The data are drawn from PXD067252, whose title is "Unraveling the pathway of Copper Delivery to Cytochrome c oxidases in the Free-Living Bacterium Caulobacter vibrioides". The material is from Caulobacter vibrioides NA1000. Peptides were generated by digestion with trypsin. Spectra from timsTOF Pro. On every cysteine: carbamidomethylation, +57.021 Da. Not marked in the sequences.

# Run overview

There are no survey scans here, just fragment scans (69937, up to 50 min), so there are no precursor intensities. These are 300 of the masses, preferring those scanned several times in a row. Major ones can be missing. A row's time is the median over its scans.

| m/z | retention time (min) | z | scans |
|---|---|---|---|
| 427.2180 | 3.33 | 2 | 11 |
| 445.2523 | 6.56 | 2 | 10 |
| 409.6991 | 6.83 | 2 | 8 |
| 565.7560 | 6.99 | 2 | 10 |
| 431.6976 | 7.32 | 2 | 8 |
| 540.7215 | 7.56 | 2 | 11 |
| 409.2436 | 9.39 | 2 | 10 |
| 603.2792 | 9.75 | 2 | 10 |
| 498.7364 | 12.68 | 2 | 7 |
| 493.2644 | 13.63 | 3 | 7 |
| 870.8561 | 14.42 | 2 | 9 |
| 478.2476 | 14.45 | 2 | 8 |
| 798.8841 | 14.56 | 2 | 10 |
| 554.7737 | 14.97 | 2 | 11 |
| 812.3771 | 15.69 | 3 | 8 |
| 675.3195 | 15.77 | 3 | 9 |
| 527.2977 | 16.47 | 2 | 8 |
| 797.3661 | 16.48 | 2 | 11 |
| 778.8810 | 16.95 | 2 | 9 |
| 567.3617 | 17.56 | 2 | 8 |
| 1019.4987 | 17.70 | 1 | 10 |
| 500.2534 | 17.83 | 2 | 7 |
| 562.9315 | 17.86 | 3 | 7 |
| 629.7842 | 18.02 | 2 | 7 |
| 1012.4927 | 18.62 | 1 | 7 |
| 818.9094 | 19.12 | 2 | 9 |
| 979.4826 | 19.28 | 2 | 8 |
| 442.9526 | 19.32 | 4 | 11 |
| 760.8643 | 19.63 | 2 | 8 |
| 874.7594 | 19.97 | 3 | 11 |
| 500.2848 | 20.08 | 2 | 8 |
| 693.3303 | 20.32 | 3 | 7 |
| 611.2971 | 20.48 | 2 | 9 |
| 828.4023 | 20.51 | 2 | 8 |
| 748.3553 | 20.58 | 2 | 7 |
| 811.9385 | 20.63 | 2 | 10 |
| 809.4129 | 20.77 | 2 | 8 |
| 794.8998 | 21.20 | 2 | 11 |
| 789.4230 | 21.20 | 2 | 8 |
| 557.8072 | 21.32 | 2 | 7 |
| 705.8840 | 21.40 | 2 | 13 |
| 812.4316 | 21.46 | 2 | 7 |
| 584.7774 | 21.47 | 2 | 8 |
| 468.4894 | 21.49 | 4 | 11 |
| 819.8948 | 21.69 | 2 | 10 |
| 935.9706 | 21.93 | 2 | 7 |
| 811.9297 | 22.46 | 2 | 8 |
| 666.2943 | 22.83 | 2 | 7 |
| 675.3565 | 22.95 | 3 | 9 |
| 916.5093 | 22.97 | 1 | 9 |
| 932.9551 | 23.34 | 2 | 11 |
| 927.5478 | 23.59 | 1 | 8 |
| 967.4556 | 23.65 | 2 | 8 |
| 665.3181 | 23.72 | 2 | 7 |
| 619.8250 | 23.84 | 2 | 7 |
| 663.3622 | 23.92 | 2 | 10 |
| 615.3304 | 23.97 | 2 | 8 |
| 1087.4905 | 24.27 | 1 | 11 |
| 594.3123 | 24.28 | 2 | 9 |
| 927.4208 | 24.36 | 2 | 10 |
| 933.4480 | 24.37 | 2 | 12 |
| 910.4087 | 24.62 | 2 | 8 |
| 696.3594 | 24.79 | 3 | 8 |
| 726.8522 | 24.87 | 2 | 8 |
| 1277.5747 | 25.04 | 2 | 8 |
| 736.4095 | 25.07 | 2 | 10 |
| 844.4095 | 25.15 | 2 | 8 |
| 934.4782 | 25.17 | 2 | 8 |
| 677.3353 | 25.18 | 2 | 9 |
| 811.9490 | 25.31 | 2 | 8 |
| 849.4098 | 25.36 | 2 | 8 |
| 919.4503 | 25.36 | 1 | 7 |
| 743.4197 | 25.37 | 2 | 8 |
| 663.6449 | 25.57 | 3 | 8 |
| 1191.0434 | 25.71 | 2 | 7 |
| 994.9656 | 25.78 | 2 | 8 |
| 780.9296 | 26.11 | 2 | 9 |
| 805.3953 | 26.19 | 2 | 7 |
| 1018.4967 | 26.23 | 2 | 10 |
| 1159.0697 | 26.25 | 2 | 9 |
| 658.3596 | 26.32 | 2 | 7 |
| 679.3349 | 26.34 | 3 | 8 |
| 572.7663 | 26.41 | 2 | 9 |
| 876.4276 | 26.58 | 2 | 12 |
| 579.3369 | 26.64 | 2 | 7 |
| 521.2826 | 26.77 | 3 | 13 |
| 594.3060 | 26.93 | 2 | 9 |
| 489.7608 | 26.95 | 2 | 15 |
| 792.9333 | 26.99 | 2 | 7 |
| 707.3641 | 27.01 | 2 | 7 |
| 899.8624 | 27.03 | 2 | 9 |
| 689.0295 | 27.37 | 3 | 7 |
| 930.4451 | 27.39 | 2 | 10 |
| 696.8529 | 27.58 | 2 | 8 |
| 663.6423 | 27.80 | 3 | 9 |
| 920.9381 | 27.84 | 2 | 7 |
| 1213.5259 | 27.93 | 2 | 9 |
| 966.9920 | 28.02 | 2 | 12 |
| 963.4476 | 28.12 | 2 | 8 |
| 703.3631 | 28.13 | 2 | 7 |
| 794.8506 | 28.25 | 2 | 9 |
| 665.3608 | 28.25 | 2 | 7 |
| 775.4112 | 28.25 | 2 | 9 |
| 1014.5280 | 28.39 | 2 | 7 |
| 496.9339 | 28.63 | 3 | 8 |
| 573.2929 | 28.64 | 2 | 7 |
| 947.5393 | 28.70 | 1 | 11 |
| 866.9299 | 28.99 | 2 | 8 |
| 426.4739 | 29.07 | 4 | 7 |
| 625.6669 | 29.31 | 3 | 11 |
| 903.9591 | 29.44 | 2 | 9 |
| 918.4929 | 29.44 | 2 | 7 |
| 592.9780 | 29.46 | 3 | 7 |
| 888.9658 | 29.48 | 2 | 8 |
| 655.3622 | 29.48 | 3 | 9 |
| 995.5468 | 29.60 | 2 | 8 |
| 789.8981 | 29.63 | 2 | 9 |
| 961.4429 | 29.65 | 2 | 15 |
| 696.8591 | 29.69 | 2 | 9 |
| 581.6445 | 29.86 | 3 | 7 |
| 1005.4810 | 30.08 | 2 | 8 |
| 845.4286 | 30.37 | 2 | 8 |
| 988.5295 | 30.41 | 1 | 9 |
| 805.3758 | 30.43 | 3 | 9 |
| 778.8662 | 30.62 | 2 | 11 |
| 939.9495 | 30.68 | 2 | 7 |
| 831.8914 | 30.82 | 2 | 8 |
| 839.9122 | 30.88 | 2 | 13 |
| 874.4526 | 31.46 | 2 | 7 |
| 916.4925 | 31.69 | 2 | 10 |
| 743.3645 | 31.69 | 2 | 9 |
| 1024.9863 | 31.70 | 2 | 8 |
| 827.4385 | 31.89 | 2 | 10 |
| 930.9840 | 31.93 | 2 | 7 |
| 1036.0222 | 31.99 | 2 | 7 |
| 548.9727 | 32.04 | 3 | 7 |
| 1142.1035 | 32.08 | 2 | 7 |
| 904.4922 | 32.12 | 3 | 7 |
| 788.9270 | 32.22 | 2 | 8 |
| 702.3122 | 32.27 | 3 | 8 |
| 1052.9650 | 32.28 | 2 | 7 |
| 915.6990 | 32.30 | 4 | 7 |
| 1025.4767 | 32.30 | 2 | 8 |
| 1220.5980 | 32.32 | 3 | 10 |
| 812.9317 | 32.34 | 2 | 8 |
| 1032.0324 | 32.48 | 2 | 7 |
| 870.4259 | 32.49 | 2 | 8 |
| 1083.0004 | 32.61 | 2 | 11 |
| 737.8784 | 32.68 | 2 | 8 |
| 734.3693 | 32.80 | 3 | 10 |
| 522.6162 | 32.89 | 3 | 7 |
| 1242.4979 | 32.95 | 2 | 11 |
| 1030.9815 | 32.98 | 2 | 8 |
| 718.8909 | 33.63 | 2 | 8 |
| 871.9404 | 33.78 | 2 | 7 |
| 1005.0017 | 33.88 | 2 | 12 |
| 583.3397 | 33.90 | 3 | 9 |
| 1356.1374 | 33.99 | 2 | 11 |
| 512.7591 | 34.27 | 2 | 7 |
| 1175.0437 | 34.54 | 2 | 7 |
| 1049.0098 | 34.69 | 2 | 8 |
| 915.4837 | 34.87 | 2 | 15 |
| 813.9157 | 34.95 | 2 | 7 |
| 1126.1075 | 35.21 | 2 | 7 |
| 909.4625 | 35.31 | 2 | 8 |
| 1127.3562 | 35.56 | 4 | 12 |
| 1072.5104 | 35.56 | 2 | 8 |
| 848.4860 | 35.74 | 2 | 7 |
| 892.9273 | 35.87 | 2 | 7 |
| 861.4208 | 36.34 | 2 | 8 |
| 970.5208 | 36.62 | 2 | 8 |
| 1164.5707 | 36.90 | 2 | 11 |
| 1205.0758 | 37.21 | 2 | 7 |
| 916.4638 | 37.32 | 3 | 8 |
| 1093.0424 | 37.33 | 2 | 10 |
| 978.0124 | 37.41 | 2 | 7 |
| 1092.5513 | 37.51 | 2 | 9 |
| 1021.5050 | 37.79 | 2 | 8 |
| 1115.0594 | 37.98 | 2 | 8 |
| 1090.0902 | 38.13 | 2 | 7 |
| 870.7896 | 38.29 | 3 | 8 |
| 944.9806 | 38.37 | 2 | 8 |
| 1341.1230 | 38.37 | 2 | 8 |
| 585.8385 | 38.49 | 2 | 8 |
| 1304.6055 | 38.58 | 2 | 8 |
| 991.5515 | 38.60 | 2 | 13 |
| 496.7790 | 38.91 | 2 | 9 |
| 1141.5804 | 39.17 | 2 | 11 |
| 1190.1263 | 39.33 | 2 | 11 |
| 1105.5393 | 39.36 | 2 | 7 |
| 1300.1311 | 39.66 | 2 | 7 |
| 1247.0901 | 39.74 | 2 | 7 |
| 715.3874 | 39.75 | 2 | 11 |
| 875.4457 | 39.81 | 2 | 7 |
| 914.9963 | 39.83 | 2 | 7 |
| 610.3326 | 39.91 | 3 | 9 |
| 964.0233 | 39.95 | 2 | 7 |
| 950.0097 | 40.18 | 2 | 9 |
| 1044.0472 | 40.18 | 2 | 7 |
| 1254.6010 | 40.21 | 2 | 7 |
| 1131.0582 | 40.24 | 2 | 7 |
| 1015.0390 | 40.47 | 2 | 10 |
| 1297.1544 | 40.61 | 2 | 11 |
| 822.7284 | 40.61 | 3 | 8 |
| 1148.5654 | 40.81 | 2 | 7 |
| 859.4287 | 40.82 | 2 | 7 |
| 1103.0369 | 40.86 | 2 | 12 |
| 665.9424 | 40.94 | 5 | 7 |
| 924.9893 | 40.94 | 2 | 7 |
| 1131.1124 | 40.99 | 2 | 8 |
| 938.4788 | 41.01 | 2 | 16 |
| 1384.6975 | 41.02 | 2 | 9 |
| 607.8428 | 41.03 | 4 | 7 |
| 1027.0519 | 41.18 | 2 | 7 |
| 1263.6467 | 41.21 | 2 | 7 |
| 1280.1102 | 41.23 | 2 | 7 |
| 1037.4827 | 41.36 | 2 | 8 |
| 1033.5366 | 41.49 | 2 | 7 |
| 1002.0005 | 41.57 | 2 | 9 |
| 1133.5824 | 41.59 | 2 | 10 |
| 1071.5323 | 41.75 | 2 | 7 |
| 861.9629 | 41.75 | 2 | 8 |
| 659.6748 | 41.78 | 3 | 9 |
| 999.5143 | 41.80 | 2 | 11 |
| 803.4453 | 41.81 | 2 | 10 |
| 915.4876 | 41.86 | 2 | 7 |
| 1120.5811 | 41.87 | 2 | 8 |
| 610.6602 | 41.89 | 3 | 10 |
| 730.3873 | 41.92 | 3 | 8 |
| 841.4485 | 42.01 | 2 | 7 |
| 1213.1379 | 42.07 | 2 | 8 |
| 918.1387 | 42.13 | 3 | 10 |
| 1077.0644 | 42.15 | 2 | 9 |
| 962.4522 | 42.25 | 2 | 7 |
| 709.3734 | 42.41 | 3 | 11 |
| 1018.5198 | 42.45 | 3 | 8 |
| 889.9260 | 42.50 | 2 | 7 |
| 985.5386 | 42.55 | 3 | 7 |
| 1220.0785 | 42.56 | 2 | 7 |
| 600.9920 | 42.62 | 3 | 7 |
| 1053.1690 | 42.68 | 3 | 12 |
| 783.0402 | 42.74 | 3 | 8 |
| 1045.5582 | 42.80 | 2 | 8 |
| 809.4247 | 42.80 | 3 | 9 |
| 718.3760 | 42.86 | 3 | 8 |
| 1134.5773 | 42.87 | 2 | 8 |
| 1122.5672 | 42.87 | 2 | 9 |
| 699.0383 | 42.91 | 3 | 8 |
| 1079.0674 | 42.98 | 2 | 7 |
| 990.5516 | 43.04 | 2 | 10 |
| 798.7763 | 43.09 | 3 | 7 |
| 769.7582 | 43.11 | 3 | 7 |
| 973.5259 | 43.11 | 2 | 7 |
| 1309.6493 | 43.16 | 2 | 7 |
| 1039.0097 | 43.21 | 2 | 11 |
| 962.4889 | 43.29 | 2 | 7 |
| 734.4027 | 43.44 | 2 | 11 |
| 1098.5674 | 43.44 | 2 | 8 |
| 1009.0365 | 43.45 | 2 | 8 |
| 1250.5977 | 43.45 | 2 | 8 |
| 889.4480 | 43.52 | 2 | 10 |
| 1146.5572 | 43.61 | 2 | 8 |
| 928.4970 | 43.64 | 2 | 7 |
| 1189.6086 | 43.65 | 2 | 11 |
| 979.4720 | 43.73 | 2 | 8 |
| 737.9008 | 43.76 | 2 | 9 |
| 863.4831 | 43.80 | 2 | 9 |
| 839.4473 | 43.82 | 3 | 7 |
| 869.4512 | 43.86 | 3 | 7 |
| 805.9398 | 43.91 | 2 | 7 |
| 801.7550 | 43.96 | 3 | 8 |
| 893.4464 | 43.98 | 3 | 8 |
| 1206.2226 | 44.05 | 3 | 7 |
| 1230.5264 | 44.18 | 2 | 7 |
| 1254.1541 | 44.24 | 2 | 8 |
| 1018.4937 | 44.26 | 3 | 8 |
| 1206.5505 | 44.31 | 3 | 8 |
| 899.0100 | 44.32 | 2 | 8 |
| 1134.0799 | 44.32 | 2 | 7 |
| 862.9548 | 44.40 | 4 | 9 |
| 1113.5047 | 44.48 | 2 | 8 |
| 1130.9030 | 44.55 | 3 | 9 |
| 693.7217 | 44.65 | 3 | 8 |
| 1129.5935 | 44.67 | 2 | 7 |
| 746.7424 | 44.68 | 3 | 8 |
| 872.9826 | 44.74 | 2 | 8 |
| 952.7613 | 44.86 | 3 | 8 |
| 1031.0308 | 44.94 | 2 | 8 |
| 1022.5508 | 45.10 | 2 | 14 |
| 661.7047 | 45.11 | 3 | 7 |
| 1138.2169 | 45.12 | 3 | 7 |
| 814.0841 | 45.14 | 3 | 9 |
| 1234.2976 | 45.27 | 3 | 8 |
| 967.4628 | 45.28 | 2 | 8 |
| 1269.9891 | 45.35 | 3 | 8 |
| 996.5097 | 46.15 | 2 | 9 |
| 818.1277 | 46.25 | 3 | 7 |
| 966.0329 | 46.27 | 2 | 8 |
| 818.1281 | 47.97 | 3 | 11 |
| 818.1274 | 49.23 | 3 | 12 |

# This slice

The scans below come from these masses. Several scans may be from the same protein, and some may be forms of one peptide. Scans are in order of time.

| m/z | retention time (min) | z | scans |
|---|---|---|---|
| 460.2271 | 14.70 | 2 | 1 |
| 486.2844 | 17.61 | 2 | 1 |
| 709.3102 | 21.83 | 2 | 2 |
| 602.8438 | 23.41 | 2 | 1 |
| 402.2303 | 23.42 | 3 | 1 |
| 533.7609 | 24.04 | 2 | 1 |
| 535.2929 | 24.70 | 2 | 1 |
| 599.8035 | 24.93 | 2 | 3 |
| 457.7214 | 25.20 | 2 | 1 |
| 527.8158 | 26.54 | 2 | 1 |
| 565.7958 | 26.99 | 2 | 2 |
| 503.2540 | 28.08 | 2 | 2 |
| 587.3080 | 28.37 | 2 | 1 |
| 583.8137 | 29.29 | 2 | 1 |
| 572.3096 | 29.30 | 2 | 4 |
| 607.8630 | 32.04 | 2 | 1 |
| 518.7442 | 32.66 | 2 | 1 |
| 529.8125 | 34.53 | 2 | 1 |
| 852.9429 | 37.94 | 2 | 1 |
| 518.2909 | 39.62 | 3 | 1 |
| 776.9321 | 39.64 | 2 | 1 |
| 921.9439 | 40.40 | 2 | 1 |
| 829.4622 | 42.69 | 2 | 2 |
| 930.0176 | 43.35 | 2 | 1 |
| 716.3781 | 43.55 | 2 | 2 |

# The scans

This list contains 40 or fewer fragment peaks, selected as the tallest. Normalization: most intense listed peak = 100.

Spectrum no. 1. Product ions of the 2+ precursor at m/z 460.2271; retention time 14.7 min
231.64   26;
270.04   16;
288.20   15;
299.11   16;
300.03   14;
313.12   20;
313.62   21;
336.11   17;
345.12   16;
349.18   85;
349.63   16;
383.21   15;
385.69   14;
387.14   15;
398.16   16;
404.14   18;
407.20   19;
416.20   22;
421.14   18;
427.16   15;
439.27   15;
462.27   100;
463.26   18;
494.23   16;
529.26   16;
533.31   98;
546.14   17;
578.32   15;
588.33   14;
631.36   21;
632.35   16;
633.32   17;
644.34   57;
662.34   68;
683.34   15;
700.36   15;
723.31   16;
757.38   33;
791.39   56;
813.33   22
Peak annotations: 231.64 = y4^2, 349.18 = y3, 387.14 = b4, 416.20 = y8-NH3^2, 462.27 = y4, 533.31 = y5, 644.34 = y6-H2O, 662.34 = y6, 791.39 = y7
Call: AGEEALSSR (0.99)
Source protein: Bifunctional glutamine synthetase adenylyltransferase/adenylyl-removing enzyme (glnE, Q9A4S7)

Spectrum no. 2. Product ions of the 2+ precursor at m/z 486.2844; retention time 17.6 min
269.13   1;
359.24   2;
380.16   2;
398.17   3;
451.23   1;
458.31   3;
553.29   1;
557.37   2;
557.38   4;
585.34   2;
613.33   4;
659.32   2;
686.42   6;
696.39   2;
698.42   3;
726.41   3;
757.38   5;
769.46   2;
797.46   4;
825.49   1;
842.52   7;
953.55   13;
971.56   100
Peak annotations: 269.13 = b2-NH3, 359.24 = y3, 398.17 = b3-NH3, 458.31 = y4, 557.38 = y5, 585.34 = a5, 613.33 = b5, 686.42 = y6, 698.42 = a6, 726.41 = b6, 769.46 = a7, 797.46 = b7, 825.49 = y7-NH3, 842.52 = y7, 971.56 = precursor
Call: EREVVIAR (0.99)
Source protein: von Willebrand factor type A domain protein (CCNA_00602, A0A0H3C444)

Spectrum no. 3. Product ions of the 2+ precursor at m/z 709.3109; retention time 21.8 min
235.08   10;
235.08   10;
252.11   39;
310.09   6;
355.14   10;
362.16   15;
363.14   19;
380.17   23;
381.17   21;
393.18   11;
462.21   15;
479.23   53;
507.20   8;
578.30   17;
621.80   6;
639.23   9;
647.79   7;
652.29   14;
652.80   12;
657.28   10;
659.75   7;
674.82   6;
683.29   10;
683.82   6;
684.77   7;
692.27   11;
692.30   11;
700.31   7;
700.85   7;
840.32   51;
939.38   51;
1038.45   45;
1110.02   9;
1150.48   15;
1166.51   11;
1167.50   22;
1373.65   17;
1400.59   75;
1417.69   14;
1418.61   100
Peak annotations: 235.08 = b2-NH3, 252.11 = b2, 355.14 = y6^2, 362.16 = b3-H2O, 363.14 = b3-NH3, 380.17 = b3, 462.21 = b4-NH3, 479.23 = b4, 507.20 = y4, 578.30 = b5, 652.29 = y11^2, 700.31 = precursor-H2O^2, 840.32 = y7, 939.38 = y8, 1038.45 = y9, 1166.51 = y10
Call: NHQVVMAMDCGR (0.99)
Source protein: von Willebrand factor type A domain protein (CCNA_00602, A0A0H3C444)

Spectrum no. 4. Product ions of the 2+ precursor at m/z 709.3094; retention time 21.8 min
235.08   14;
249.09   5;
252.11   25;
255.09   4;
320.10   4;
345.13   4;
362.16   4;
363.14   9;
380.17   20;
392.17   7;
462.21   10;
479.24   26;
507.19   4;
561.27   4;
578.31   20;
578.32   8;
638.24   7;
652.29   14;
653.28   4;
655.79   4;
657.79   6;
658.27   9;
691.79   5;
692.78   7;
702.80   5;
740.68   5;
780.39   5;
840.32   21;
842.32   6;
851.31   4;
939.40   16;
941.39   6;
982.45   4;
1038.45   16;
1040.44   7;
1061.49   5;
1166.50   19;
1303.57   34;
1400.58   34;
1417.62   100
The same precursor as scan 3 and at about the same time. Shared peaks include that scan's b4, b5, y4, y7, y8, y9, y10 and y11^2.
Peak annotations: 235.08 = b2-NH3, 252.11 = b2, 362.16 = b3-H2O, 363.14 = b3-NH3, 380.17 = b3, 392.17 = y3, 462.21 = b4-NH3, 479.24 = b4, 507.19 = y4, 561.27 = b5-NH3, 578.31 = b5, 638.24 = y5, 652.29 = y11^2, 780.39 = b7, 840.32 = y7, 939.40 = y8, 1038.45 = y9, 1166.50 = y10, 1303.57 = y11, 1417.62 = precursor
Call: NHQVVMAMDCGR (0.99)
Source protein: von Willebrand factor type A domain protein (CCNA_00602, A0A0H3C444)

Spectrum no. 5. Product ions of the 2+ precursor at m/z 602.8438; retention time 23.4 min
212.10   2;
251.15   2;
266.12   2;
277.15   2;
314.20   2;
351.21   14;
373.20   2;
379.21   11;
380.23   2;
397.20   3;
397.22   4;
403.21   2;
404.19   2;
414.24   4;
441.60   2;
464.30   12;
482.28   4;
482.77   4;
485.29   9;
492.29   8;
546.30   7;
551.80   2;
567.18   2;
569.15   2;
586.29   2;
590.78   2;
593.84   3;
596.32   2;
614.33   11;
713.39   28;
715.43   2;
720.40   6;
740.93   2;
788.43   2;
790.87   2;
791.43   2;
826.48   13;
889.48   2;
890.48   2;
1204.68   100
Peak annotations: 351.21 = a4, 379.21 = b4, 397.22 = y4-NH3, 414.24 = y4, 464.30 = a5, 482.28 = y9^2, 485.29 = y5, 492.29 = b5, 546.30 = y11^2, 593.84 = precursor-H2O^2, 596.32 = y6-H2O, 614.33 = y6, 713.39 = y7, 720.40 = b7, 826.48 = y8, 1204.68 = precursor
Call: LGAHIVEAPAAR (0.99)
Source protein: von Willebrand factor type A domain protein (CCNA_00602, A0A0H3C444)

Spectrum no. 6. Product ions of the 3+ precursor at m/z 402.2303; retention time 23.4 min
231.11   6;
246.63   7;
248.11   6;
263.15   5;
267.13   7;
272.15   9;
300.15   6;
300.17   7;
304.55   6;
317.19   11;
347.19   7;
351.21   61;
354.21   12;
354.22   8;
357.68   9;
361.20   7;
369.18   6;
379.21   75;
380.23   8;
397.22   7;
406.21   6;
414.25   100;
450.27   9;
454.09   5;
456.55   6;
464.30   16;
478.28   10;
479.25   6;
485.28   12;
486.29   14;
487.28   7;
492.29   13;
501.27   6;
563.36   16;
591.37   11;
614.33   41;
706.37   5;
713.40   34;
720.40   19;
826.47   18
Same neutral mass as scan 5, in a different charge state and at about the same time. The peaks in common include scan 5's b4, b5, b7, y4, y5, y6, y7 and y8.
Peak annotations: 300.17 = y3-NH3, 317.19 = y3, 351.21 = a4, 361.20 = b4-H2O, 369.18 = internal EAPA, 379.21 = b4, 397.22 = y4-NH3, 414.25 = y4, 464.30 = a5, 485.28 = y5, 492.29 = b5, 591.37 = b6, 614.33 = y6, 713.40 = y7, 720.40 = b7, 826.47 = y8
Call: LGAHIVEAPAAR (0.99)
Source protein: von Willebrand factor type A domain protein (CCNA_00602, A0A0H3C444)

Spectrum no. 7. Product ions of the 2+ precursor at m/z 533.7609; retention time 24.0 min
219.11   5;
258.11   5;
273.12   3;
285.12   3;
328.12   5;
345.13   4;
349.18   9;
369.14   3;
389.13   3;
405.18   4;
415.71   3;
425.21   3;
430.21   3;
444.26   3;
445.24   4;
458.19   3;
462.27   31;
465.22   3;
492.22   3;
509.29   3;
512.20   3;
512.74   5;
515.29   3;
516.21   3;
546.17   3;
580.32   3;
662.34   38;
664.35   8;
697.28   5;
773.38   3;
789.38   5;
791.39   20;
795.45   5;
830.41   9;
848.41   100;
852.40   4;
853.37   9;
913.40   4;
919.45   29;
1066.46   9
Against scan 1, the neutral mass is about 147.07 Da heavier. Recurring here: that scan's y3, y4, y6 and y7.
Peak annotations: 219.11 = b2, 349.18 = y3, 405.18 = b4, 415.71 = y8-H2O^2, 444.26 = y4-H2O, 445.24 = y4-NH3, 462.27 = y4, 515.29 = y5-H2O, 516.21 = b5-H2O, 662.34 = y6, 773.38 = y7-H2O, 791.39 = y7, 830.41 = y8-H2O, 848.41 = y8, 919.45 = y9
Call: FAGEEALSSR (0.99)
Source protein: Bifunctional glutamine synthetase adenylyltransferase/adenylyl-removing enzyme (glnE, Q9A4S7)

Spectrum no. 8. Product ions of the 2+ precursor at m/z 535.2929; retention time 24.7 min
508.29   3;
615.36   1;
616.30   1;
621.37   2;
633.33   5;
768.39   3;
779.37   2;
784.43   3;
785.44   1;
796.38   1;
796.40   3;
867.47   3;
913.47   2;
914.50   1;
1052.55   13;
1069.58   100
Peak annotations: 508.29 = y4, 616.30 = b5-NH3, 621.37 = y5, 633.33 = b5, 779.37 = b6-NH3, 784.43 = y6, 796.40 = b6, 913.47 = y7, 1069.58 = precursor
Call: REYLAYVR (0.90)
Source protein: Sodium export permease protein (CCNA_03407, A0A0H3CBI4)

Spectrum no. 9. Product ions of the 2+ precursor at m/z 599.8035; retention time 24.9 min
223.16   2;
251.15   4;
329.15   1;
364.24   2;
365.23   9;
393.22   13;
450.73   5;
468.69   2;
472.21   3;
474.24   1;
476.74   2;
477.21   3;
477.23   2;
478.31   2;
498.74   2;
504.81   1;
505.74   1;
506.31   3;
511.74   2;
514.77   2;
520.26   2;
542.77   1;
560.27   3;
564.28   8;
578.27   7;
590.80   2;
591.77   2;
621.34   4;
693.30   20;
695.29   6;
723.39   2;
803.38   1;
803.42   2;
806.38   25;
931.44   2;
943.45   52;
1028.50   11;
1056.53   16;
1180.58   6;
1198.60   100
Peak annotations: 364.24 = internal LHI, 365.23 = a4, 393.22 = b4, 477.23 = y4, 478.31 = a5, 506.31 = b5, 560.27 = y5-H2O, 564.28 = y10^2, 578.27 = y5, 590.80 = precursor-H2O^2, 621.34 = b6, 693.30 = y6, 806.38 = y7, 943.45 = y8, 1056.53 = y9, 1198.60 = precursor
Call: AALHIDTGMNR (0.99)
Source protein: Alanine racemase (alr, Q9A7Q9)

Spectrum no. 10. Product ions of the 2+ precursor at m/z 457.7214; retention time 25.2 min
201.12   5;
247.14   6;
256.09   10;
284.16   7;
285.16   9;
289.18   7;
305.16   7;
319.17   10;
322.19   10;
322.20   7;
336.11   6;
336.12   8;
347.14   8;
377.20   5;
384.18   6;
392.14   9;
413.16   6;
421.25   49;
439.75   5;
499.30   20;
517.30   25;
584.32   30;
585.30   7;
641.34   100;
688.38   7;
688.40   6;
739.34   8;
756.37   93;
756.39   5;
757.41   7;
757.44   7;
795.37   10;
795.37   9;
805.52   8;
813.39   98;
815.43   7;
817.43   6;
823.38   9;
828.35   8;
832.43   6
Peak annotations: 256.09 = b3-H2O, 305.16 = y2-NH3, 322.19 = y2, 336.12 = internal DGY, 421.25 = y3, 584.32 = y4, 641.34 = y5, 739.34 = y6-NH3, 756.37 = y6, 795.37 = y7-H2O, 813.39 = y7
Call: TGDGYVFR (0.99)
Source protein: Bifunctional glutamine synthetase adenylyltransferase/adenylyl-removing enzyme (glnE, Q9A4S7)

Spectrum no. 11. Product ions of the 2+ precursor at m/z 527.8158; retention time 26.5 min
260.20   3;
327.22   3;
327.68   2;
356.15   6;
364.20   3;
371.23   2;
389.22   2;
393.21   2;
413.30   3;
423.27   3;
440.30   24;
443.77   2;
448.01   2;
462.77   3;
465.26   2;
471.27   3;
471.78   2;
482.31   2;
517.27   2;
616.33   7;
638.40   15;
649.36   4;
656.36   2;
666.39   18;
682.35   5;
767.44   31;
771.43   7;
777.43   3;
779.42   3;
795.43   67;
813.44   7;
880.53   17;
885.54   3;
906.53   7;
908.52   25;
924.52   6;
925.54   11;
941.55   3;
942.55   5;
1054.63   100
Peak annotations: 260.20 = y2, 327.22 = internal GLR, 371.23 = y3-H2O, 389.22 = b7-H2O^2, 423.27 = b4-NH3, 440.30 = b4, 471.27 = y8^2, 638.40 = a6, 666.39 = b6, 767.44 = a7, 771.43 = y6, 777.43 = b7-H2O, 795.43 = b7, 880.53 = a8, 908.52 = b8, 924.52 = y8-NH3, 941.55 = y8, 1054.63 = precursor
Call: LGLRPEELK (0.99)
Source protein: Alanine racemase (alr, Q9A7Q9)

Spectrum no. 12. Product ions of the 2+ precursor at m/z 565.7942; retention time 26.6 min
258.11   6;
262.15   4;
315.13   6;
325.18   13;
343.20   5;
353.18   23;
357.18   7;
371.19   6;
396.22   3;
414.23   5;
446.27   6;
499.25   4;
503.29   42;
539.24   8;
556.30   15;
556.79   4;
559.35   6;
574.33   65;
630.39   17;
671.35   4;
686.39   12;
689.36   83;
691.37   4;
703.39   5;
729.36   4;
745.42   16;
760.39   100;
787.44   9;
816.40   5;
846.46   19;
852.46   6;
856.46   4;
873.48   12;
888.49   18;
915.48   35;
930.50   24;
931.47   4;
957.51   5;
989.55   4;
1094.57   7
Peak annotations: 258.11 = b3, 262.15 = y2, 315.13 = internal ADAG, 343.20 = a4, 353.18 = b4-H2O, 357.18 = internal GLAD, 371.19 = b4, 446.27 = y4, 503.29 = y5, 539.24 = b6-H2O, 556.79 = precursor-H2O^2, 574.33 = y6, 671.35 = y7-H2O, 689.36 = y7, 760.39 = y8, 856.46 = y9-NH3, 873.48 = y9, 930.50 = y10
Call: EAGLADAGALSR (0.99)
Source protein: Bifunctional glutamine synthetase adenylyltransferase/adenylyl-removing enzyme (glnE, Q9A4S7)

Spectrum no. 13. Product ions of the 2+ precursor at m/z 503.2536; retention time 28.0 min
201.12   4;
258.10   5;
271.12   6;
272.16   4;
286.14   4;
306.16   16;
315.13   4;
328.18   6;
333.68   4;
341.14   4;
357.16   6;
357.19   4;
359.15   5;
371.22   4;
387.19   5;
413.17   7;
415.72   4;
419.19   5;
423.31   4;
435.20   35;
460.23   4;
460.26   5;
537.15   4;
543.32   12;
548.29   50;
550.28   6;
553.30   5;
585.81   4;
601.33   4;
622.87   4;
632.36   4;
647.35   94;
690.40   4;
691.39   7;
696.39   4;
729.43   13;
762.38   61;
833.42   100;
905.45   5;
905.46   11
Peak annotations: 286.14 = internal ADV, 306.16 = y2, 328.18 = internal DVI, 359.15 = b4, 435.20 = y3, 548.29 = y4, 553.30 = b6-H2O, 647.35 = y5, 762.38 = y6, 833.42 = y7
Call: TAADVIEMR (0.99)
Source protein: Bifunctional glutamine synthetase adenylyltransferase/adenylyl-removing enzyme (glnE, Q9A4S7)

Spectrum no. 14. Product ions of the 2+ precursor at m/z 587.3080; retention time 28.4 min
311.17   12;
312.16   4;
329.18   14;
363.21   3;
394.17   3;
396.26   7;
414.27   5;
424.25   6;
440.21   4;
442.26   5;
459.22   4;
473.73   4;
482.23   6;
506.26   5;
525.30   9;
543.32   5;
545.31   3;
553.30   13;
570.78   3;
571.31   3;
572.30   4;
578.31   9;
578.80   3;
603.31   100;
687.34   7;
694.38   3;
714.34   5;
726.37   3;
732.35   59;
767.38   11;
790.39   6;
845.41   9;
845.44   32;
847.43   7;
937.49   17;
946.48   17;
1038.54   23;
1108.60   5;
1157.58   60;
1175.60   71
Peak annotations: 311.17 = b4-H2O, 329.18 = b4, 414.27 = a5, 424.25 = b5-H2O, 442.26 = b5, 506.26 = y4, 553.30 = b6-H2O, 571.31 = b6, 578.31 = precursor-H2O^2, 578.80 = precursor-NH3^2, 603.31 = y5, 714.34 = y6-H2O, 732.35 = y6, 845.44 = y7, 946.48 = y8
Call: GGLTLEPTETR (0.99)
Source protein: von Willebrand factor type A domain protein (CCNA_00602, A0A0H3C444)

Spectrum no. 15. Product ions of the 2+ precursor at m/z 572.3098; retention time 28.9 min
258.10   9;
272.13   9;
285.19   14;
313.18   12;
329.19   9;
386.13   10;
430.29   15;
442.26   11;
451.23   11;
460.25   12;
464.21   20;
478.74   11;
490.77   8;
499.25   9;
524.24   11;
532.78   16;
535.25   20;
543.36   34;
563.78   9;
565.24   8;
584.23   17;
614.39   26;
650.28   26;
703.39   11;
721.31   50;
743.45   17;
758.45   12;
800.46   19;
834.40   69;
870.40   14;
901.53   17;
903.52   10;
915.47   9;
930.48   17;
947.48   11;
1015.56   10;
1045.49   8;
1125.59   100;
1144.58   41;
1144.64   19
Peak annotations: 430.29 = y4, 442.26 = y9-H2O^2, 543.36 = y5, 584.23 = b6-NH3, 614.39 = y6, 743.45 = y7, 800.46 = y8, 901.53 = y9, 1015.56 = y10
Call: QNTGEALAALR (0.99)
Source protein: Bifunctional glutamine synthetase adenylyltransferase/adenylyl-removing enzyme (glnE, Q9A4S7)

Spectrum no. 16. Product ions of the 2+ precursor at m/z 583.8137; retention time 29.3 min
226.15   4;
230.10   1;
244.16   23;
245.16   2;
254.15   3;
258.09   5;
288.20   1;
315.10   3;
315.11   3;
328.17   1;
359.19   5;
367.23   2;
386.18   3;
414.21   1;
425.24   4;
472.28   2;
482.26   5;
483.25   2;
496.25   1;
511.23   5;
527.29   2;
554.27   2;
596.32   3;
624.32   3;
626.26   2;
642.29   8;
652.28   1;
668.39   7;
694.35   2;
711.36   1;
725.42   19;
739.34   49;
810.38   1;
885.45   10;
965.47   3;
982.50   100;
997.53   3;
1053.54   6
Peak annotations: 226.15 = y2-H2O, 230.10 = internal PC-CO, 244.16 = y2, 254.15 = internal GPV, 258.09 = internal PC, 315.11 = internal PCG, 359.19 = y3, 367.23 = internal GPVL, 425.24 = internal PVLD, 472.28 = y4, 511.23 = internal PCGPV, 624.32 = internal PCGPVL, 668.39 = y6, 725.42 = y7, 885.45 = y8, 965.47 = y9-NH3, 982.50 = y9, 1053.54 = y10
Call: LAPCGPVLDPK (0.99)
Source protein: Bifunctional glutamine synthetase adenylyltransferase/adenylyl-removing enzyme (glnE, Q9A4S7)

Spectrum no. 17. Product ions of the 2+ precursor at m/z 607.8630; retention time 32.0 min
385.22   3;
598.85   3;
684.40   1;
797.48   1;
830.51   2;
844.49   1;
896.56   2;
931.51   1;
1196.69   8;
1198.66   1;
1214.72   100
Peak annotations: 385.22 = b3, 684.40 = b6, 797.48 = b7, 830.51 = y8, 896.56 = b8, 1214.72 = precursor
Call: RLDSVLIVSGR (0.90)
Source protein: Sodium export permease protein (CCNA_03407, A0A0H3CBI4)

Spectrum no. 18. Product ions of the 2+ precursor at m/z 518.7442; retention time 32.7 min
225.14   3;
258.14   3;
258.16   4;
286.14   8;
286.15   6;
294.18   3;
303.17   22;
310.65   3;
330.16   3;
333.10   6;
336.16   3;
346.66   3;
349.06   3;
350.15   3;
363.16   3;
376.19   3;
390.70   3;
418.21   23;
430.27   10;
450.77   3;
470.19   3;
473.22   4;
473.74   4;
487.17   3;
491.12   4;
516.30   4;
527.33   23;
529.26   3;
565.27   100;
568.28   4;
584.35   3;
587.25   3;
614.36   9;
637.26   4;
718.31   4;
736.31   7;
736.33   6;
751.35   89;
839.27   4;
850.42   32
Peak annotations: 258.14 = a3, 286.14 = b3, 286.15 = y3-NH3, 303.17 = y3, 418.21 = y4, 565.27 = y5, 751.35 = y6, 850.42 = y7
Call: GEVWFDGAR (0.99)
Source protein: Alanine racemase (alr, Q9A7Q9)

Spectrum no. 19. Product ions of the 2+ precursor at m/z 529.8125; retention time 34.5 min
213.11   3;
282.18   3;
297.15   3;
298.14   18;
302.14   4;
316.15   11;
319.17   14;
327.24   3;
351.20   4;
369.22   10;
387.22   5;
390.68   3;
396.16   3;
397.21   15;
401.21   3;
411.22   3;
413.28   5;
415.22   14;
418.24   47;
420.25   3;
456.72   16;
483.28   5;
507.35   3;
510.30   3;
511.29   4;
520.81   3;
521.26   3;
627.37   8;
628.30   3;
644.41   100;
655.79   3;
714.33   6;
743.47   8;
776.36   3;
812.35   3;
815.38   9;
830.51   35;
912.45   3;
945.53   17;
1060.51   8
Peak annotations: 298.14 = b3-H2O, 316.15 = b3, 319.17 = y3, 387.22 = a4, 397.21 = b4-H2O, 401.21 = y4-NH3, 413.28 = internal SVLI, 415.22 = b4, 418.24 = y4, 510.30 = b5-H2O, 520.81 = precursor-H2O^2, 627.37 = y6-NH3, 644.41 = y6, 743.47 = y7, 830.51 = y8, 945.53 = y9
Call: LDSVLIVSGR (0.99)
Source protein: Sodium export permease protein (CCNA_03407, A0A0H3CBI4)

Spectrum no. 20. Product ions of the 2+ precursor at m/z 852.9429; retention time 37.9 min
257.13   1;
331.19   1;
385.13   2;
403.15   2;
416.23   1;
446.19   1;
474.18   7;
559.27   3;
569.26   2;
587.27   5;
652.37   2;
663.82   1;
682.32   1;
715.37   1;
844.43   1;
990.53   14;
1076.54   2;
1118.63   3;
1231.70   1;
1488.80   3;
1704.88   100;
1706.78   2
Peak annotations: 331.19 = y3, 385.13 = b4-H2O, 403.15 = b4, 446.19 = a5, 474.18 = b5, 559.27 = a6, 569.26 = b6-H2O, 587.27 = b6, 715.37 = b7, 844.43 = precursor-NH3^2, 990.53 = y9, 1118.63 = y10, 1231.70 = y11, 1488.80 = y14, 1704.88 = precursor
Call: SEADALKPTFNSLSPK (0.90)
Source protein: Sodium export permease protein (CCNA_03407, A0A0H3CBI4)

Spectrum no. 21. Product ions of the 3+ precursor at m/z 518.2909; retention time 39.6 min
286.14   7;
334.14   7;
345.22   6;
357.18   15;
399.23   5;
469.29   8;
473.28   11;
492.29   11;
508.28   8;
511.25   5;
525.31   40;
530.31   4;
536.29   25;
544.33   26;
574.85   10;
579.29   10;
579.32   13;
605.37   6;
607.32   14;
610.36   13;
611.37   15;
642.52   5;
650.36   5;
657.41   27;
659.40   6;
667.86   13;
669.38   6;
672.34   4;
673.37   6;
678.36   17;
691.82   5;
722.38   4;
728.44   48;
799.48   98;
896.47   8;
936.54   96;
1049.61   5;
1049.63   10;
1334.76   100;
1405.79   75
Peak annotations: 286.14 = internal DAV, 334.14 = b3, 345.22 = y3, 357.18 = internal ADAV, 473.28 = y4, 525.31 = y10^2, 544.33 = y5, 574.85 = y11^2, 610.36 = y12^2, 657.41 = y6, 728.44 = y7, 799.48 = y8, 896.47 = b9, 936.54 = y9, 1049.63 = y10, 1334.76 = y13, 1405.79 = y14
Call: FADAVLHAALAQAVR (0.99)
Source protein: Bifunctional glutamine synthetase adenylyltransferase/adenylyl-removing enzyme (glnE, Q9A4S7)

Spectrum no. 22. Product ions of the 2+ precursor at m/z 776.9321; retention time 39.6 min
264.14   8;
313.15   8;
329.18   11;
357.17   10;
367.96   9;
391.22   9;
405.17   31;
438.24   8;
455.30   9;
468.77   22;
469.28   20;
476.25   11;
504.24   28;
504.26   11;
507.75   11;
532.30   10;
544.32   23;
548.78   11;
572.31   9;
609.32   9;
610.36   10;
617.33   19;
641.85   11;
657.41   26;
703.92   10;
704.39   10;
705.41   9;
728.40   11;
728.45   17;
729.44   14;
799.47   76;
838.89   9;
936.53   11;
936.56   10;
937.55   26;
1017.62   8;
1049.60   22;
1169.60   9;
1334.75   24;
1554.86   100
Same neutral mass as scan 21, in a different charge state and at about the same time. Recurring here: scan 21's y5, y6, y7, y8, y9, y10, y12^2 and y13.
Peak annotations: 405.17 = b4, 468.77 = y9^2, 476.25 = a5, 504.24 = b5, 544.32 = y5, 610.36 = y12^2, 617.33 = b6, 657.41 = y6, 728.45 = y7, 799.47 = y8, 936.53 = y9, 1049.60 = y10, 1334.75 = y13
Call: FADAVLHAALAQAVR (0.99)
Source protein: Bifunctional glutamine synthetase adenylyltransferase/adenylyl-removing enzyme (glnE, Q9A4S7)

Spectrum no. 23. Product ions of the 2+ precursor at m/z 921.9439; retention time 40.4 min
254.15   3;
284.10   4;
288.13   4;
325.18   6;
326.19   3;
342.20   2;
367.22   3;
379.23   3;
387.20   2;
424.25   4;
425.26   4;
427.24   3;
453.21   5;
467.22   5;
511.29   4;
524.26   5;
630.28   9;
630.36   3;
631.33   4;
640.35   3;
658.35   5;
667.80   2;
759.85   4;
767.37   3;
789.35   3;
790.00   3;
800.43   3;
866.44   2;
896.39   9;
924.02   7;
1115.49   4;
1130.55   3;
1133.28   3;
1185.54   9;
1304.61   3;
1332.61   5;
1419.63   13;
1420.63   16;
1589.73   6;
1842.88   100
Peak annotations: 254.15 = b3, 325.18 = b4, 424.25 = b5, 467.22 = y3, 511.29 = b6, 630.28 = y4, 630.36 = a7, 640.35 = b7-H2O, 658.35 = b7, 759.85 = y12^2, 800.43 = b9, 896.39 = y6, 1185.54 = y9, 1332.61 = y10, 1419.63 = y11, 1420.63 = y11 iso1, 1589.73 = y13, 1842.88 = precursor
Call: GPVAVSFAAFEHYYER (0.99)
Source protein: Bifunctional glutamine synthetase adenylyltransferase/adenylyl-removing enzyme (glnE, Q9A4S7)

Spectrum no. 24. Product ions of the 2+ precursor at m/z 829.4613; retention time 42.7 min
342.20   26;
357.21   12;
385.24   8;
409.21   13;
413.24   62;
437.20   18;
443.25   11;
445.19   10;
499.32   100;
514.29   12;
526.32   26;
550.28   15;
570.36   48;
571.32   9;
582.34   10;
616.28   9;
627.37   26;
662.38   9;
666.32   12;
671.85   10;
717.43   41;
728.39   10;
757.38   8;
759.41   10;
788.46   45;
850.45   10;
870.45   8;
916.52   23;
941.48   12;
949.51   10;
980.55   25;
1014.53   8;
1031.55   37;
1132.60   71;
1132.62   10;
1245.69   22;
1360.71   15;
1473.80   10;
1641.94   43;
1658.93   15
Peak annotations: 342.20 = internal IID, 385.24 = y4-NH3, 413.24 = b4, 445.19 = internal DLTD, 499.32 = y5, 526.32 = b5, 570.36 = y6, 627.37 = b6, 671.85 = y13-H2O^2, 717.43 = y7, 728.39 = y14-H2O^2, 788.46 = y8, 870.45 = b8, 916.52 = y9, 941.48 = b9, 1014.53 = y10-NH3, 1031.55 = y10, 1132.60 = y11, 1245.69 = y12, 1360.71 = y13, 1473.80 = y14
Call: AIIDLTDQAFAPAIAK (0.99)
Source protein: Sodium export permease protein (CCNA_03407, A0A0H3CBI4)

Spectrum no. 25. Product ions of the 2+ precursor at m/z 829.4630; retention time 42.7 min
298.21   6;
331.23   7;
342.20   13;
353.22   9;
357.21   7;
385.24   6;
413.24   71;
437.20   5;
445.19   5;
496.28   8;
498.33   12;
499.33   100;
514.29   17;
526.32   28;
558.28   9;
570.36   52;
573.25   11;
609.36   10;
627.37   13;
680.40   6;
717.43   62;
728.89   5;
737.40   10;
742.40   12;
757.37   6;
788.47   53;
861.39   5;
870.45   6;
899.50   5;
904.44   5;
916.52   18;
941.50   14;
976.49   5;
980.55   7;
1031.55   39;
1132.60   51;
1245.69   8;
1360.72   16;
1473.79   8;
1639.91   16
Same precursor as scan 24 and at about the same time. The peaks in common include scan 24's y7, y8, y9, y10, y11, y12, y13 and y14.
Peak annotations: 298.21 = b3, 331.23 = y3, 342.20 = internal IID, 353.22 = internal APAI, 385.24 = y4-NH3, 413.24 = b4, 445.19 = internal DLTD, 498.33 = a5, 499.33 = y5, 526.32 = b5, 570.36 = y6, 609.36 = b6-H2O, 627.37 = b6, 717.43 = y7, 728.89 = y14-NH3^2, 737.40 = y14^2, 742.40 = b7, 788.47 = y8, 870.45 = b8, 899.50 = y9-NH3, 916.52 = y9, 941.50 = b9, 1031.55 = y10, 1132.60 = y11, 1245.69 = y12, 1360.72 = y13, 1473.79 = y14
Call: AIIDLTDQAFAPAIAK (0.99)
Source protein: Sodium export permease protein (CCNA_03407, A0A0H3CBI4)

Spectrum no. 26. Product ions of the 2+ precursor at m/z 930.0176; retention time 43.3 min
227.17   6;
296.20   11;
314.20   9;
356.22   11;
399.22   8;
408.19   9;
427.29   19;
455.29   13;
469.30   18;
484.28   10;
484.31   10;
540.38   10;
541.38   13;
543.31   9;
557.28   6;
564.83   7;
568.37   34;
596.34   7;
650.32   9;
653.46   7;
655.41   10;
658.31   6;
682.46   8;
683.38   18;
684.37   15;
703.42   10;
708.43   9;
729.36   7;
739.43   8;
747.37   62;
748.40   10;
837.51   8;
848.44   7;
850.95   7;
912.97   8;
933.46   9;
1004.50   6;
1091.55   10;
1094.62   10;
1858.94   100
Peak annotations: 227.17 = b2, 356.22 = b3, 408.19 = y4, 455.29 = b4, 540.38 = a5, 568.37 = b5, 650.32 = y6, 683.38 = y7-CH4SO, 729.36 = y7-H2O, 747.37 = y7, 837.51 = b8-H2O, 933.46 = y9, 1004.50 = y10, 1091.55 = y11
Call: ILEVLLSSASVPEIM[Oxidation]GGK (0.99)
Source protein: Sodium export permease protein (CCNA_03407, A0A0H3CBI4)

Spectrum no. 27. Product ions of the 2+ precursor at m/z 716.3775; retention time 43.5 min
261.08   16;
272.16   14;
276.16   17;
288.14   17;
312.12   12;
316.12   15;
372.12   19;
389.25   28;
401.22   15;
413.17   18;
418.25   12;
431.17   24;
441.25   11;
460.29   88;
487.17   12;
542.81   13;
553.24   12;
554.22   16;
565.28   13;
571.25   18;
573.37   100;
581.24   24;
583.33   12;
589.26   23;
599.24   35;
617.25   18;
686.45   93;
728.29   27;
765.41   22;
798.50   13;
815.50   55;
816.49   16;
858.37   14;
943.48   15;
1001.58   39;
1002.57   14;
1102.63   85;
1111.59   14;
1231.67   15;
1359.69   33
Peak annotations: 276.16 = y2, 312.12 = b3-H2O, 389.25 = y3, 413.17 = b4-H2O, 431.17 = b4, 460.29 = y4, 542.81 = y9-H2O^2, 573.37 = y5, 589.26 = a5, 599.24 = b5-H2O, 617.25 = b5, 686.45 = y6, 728.29 = b6-H2O, 815.50 = y7, 1001.58 = y8, 1102.63 = y9, 1231.67 = y10
Call: EAETWELLALTR (0.99)
Source protein: Bifunctional glutamine synthetase adenylyltransferase/adenylyl-removing enzyme (glnE, Q9A4S7)

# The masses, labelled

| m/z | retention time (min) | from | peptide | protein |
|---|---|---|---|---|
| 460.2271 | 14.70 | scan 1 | AGEEALSSR | glnE |
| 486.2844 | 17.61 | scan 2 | EREVVIAR | von Willebrand factor type A domain protein (A0A0H3C444) |
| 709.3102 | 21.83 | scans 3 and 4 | NHQVVMAMDCGR | von Willebrand factor type A domain protein (A0A0H3C444) |
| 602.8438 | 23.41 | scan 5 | LGAHIVEAPAAR | von Willebrand factor type A domain protein (A0A0H3C444) |
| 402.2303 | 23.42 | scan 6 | LGAHIVEAPAAR | von Willebrand factor type A domain protein (A0A0H3C444) |
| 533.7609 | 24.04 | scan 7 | FAGEEALSSR | glnE |
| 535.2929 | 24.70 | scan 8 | REYLAYVR | Sodium export permease protein (A0A0H3CBI4) |
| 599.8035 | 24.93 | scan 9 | AALHIDTGMNR | alr |
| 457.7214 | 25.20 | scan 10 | TGDGYVFR | glnE |
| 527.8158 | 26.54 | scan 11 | LGLRPEELK | alr |
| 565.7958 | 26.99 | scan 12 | EAGLADAGALSR | glnE |
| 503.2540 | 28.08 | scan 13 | TAADVIEMR | glnE |
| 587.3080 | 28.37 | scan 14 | GGLTLEPTETR | von Willebrand factor type A domain protein (A0A0H3C444) |
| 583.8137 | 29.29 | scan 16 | LAPCGPVLDPK | glnE |
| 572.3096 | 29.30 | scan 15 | QNTGEALAALR | glnE |
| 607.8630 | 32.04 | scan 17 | RLDSVLIVSGR | Sodium export permease protein (A0A0H3CBI4) |
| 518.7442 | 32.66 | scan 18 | GEVWFDGAR | alr |
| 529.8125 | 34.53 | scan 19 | LDSVLIVSGR | Sodium export permease protein (A0A0H3CBI4) |
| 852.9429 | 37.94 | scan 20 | SEADALKPTFNSLSPK | Sodium export permease protein (A0A0H3CBI4) |
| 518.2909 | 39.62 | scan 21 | FADAVLHAALAQAVR | glnE |
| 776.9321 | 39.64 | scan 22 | FADAVLHAALAQAVR | glnE |
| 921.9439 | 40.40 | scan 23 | GPVAVSFAAFEHYYER | glnE |
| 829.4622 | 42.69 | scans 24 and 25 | AIIDLTDQAFAPAIAK | Sodium export permease protein (A0A0H3CBI4) |
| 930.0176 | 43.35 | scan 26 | ILEVLLSSASVPEIM[Oxidation]GGK | Sodium export permease protein (A0A0H3CBI4) |
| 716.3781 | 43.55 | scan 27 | EAETWELLALTR | glnE |

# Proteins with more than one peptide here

- Scans 1, 7, 10, 12, 13, 15, 16, 21, 22, 23 and 27: 10 peptides of Bifunctional glutamine synthetase adenylyltransferase/adenylyl-removing enzyme (glnE, Q9A4S7). These scans cover residues 36-46, 161-175, 254-261, 478-487, 783-810, 842-850 and 895-917 of its 986 residues.
- Scans 2, 3, 4, 5, 6 and 14: 4 peptides of von Willebrand factor type A domain protein (CCNA_00602, A0A0H3C444). These scans cover residues 55-65, 231-242, 397-404 and 408-419 of its 437 residues.
- Scans 8, 17, 19, 20, 24, 25 and 26: 6 peptides of Sodium export permease protein (CCNA_03407, A0A0H3CBI4). These scans cover residues 10-17, 52-67, 161-171, 217-232 and 280-297 of its 476 residues.
- Scans 9, 11 and 18: 3 peptides of Alanine racemase (alr, Q9A7Q9). These scans cover residues 125-144 and 288-296 of its 364 residues.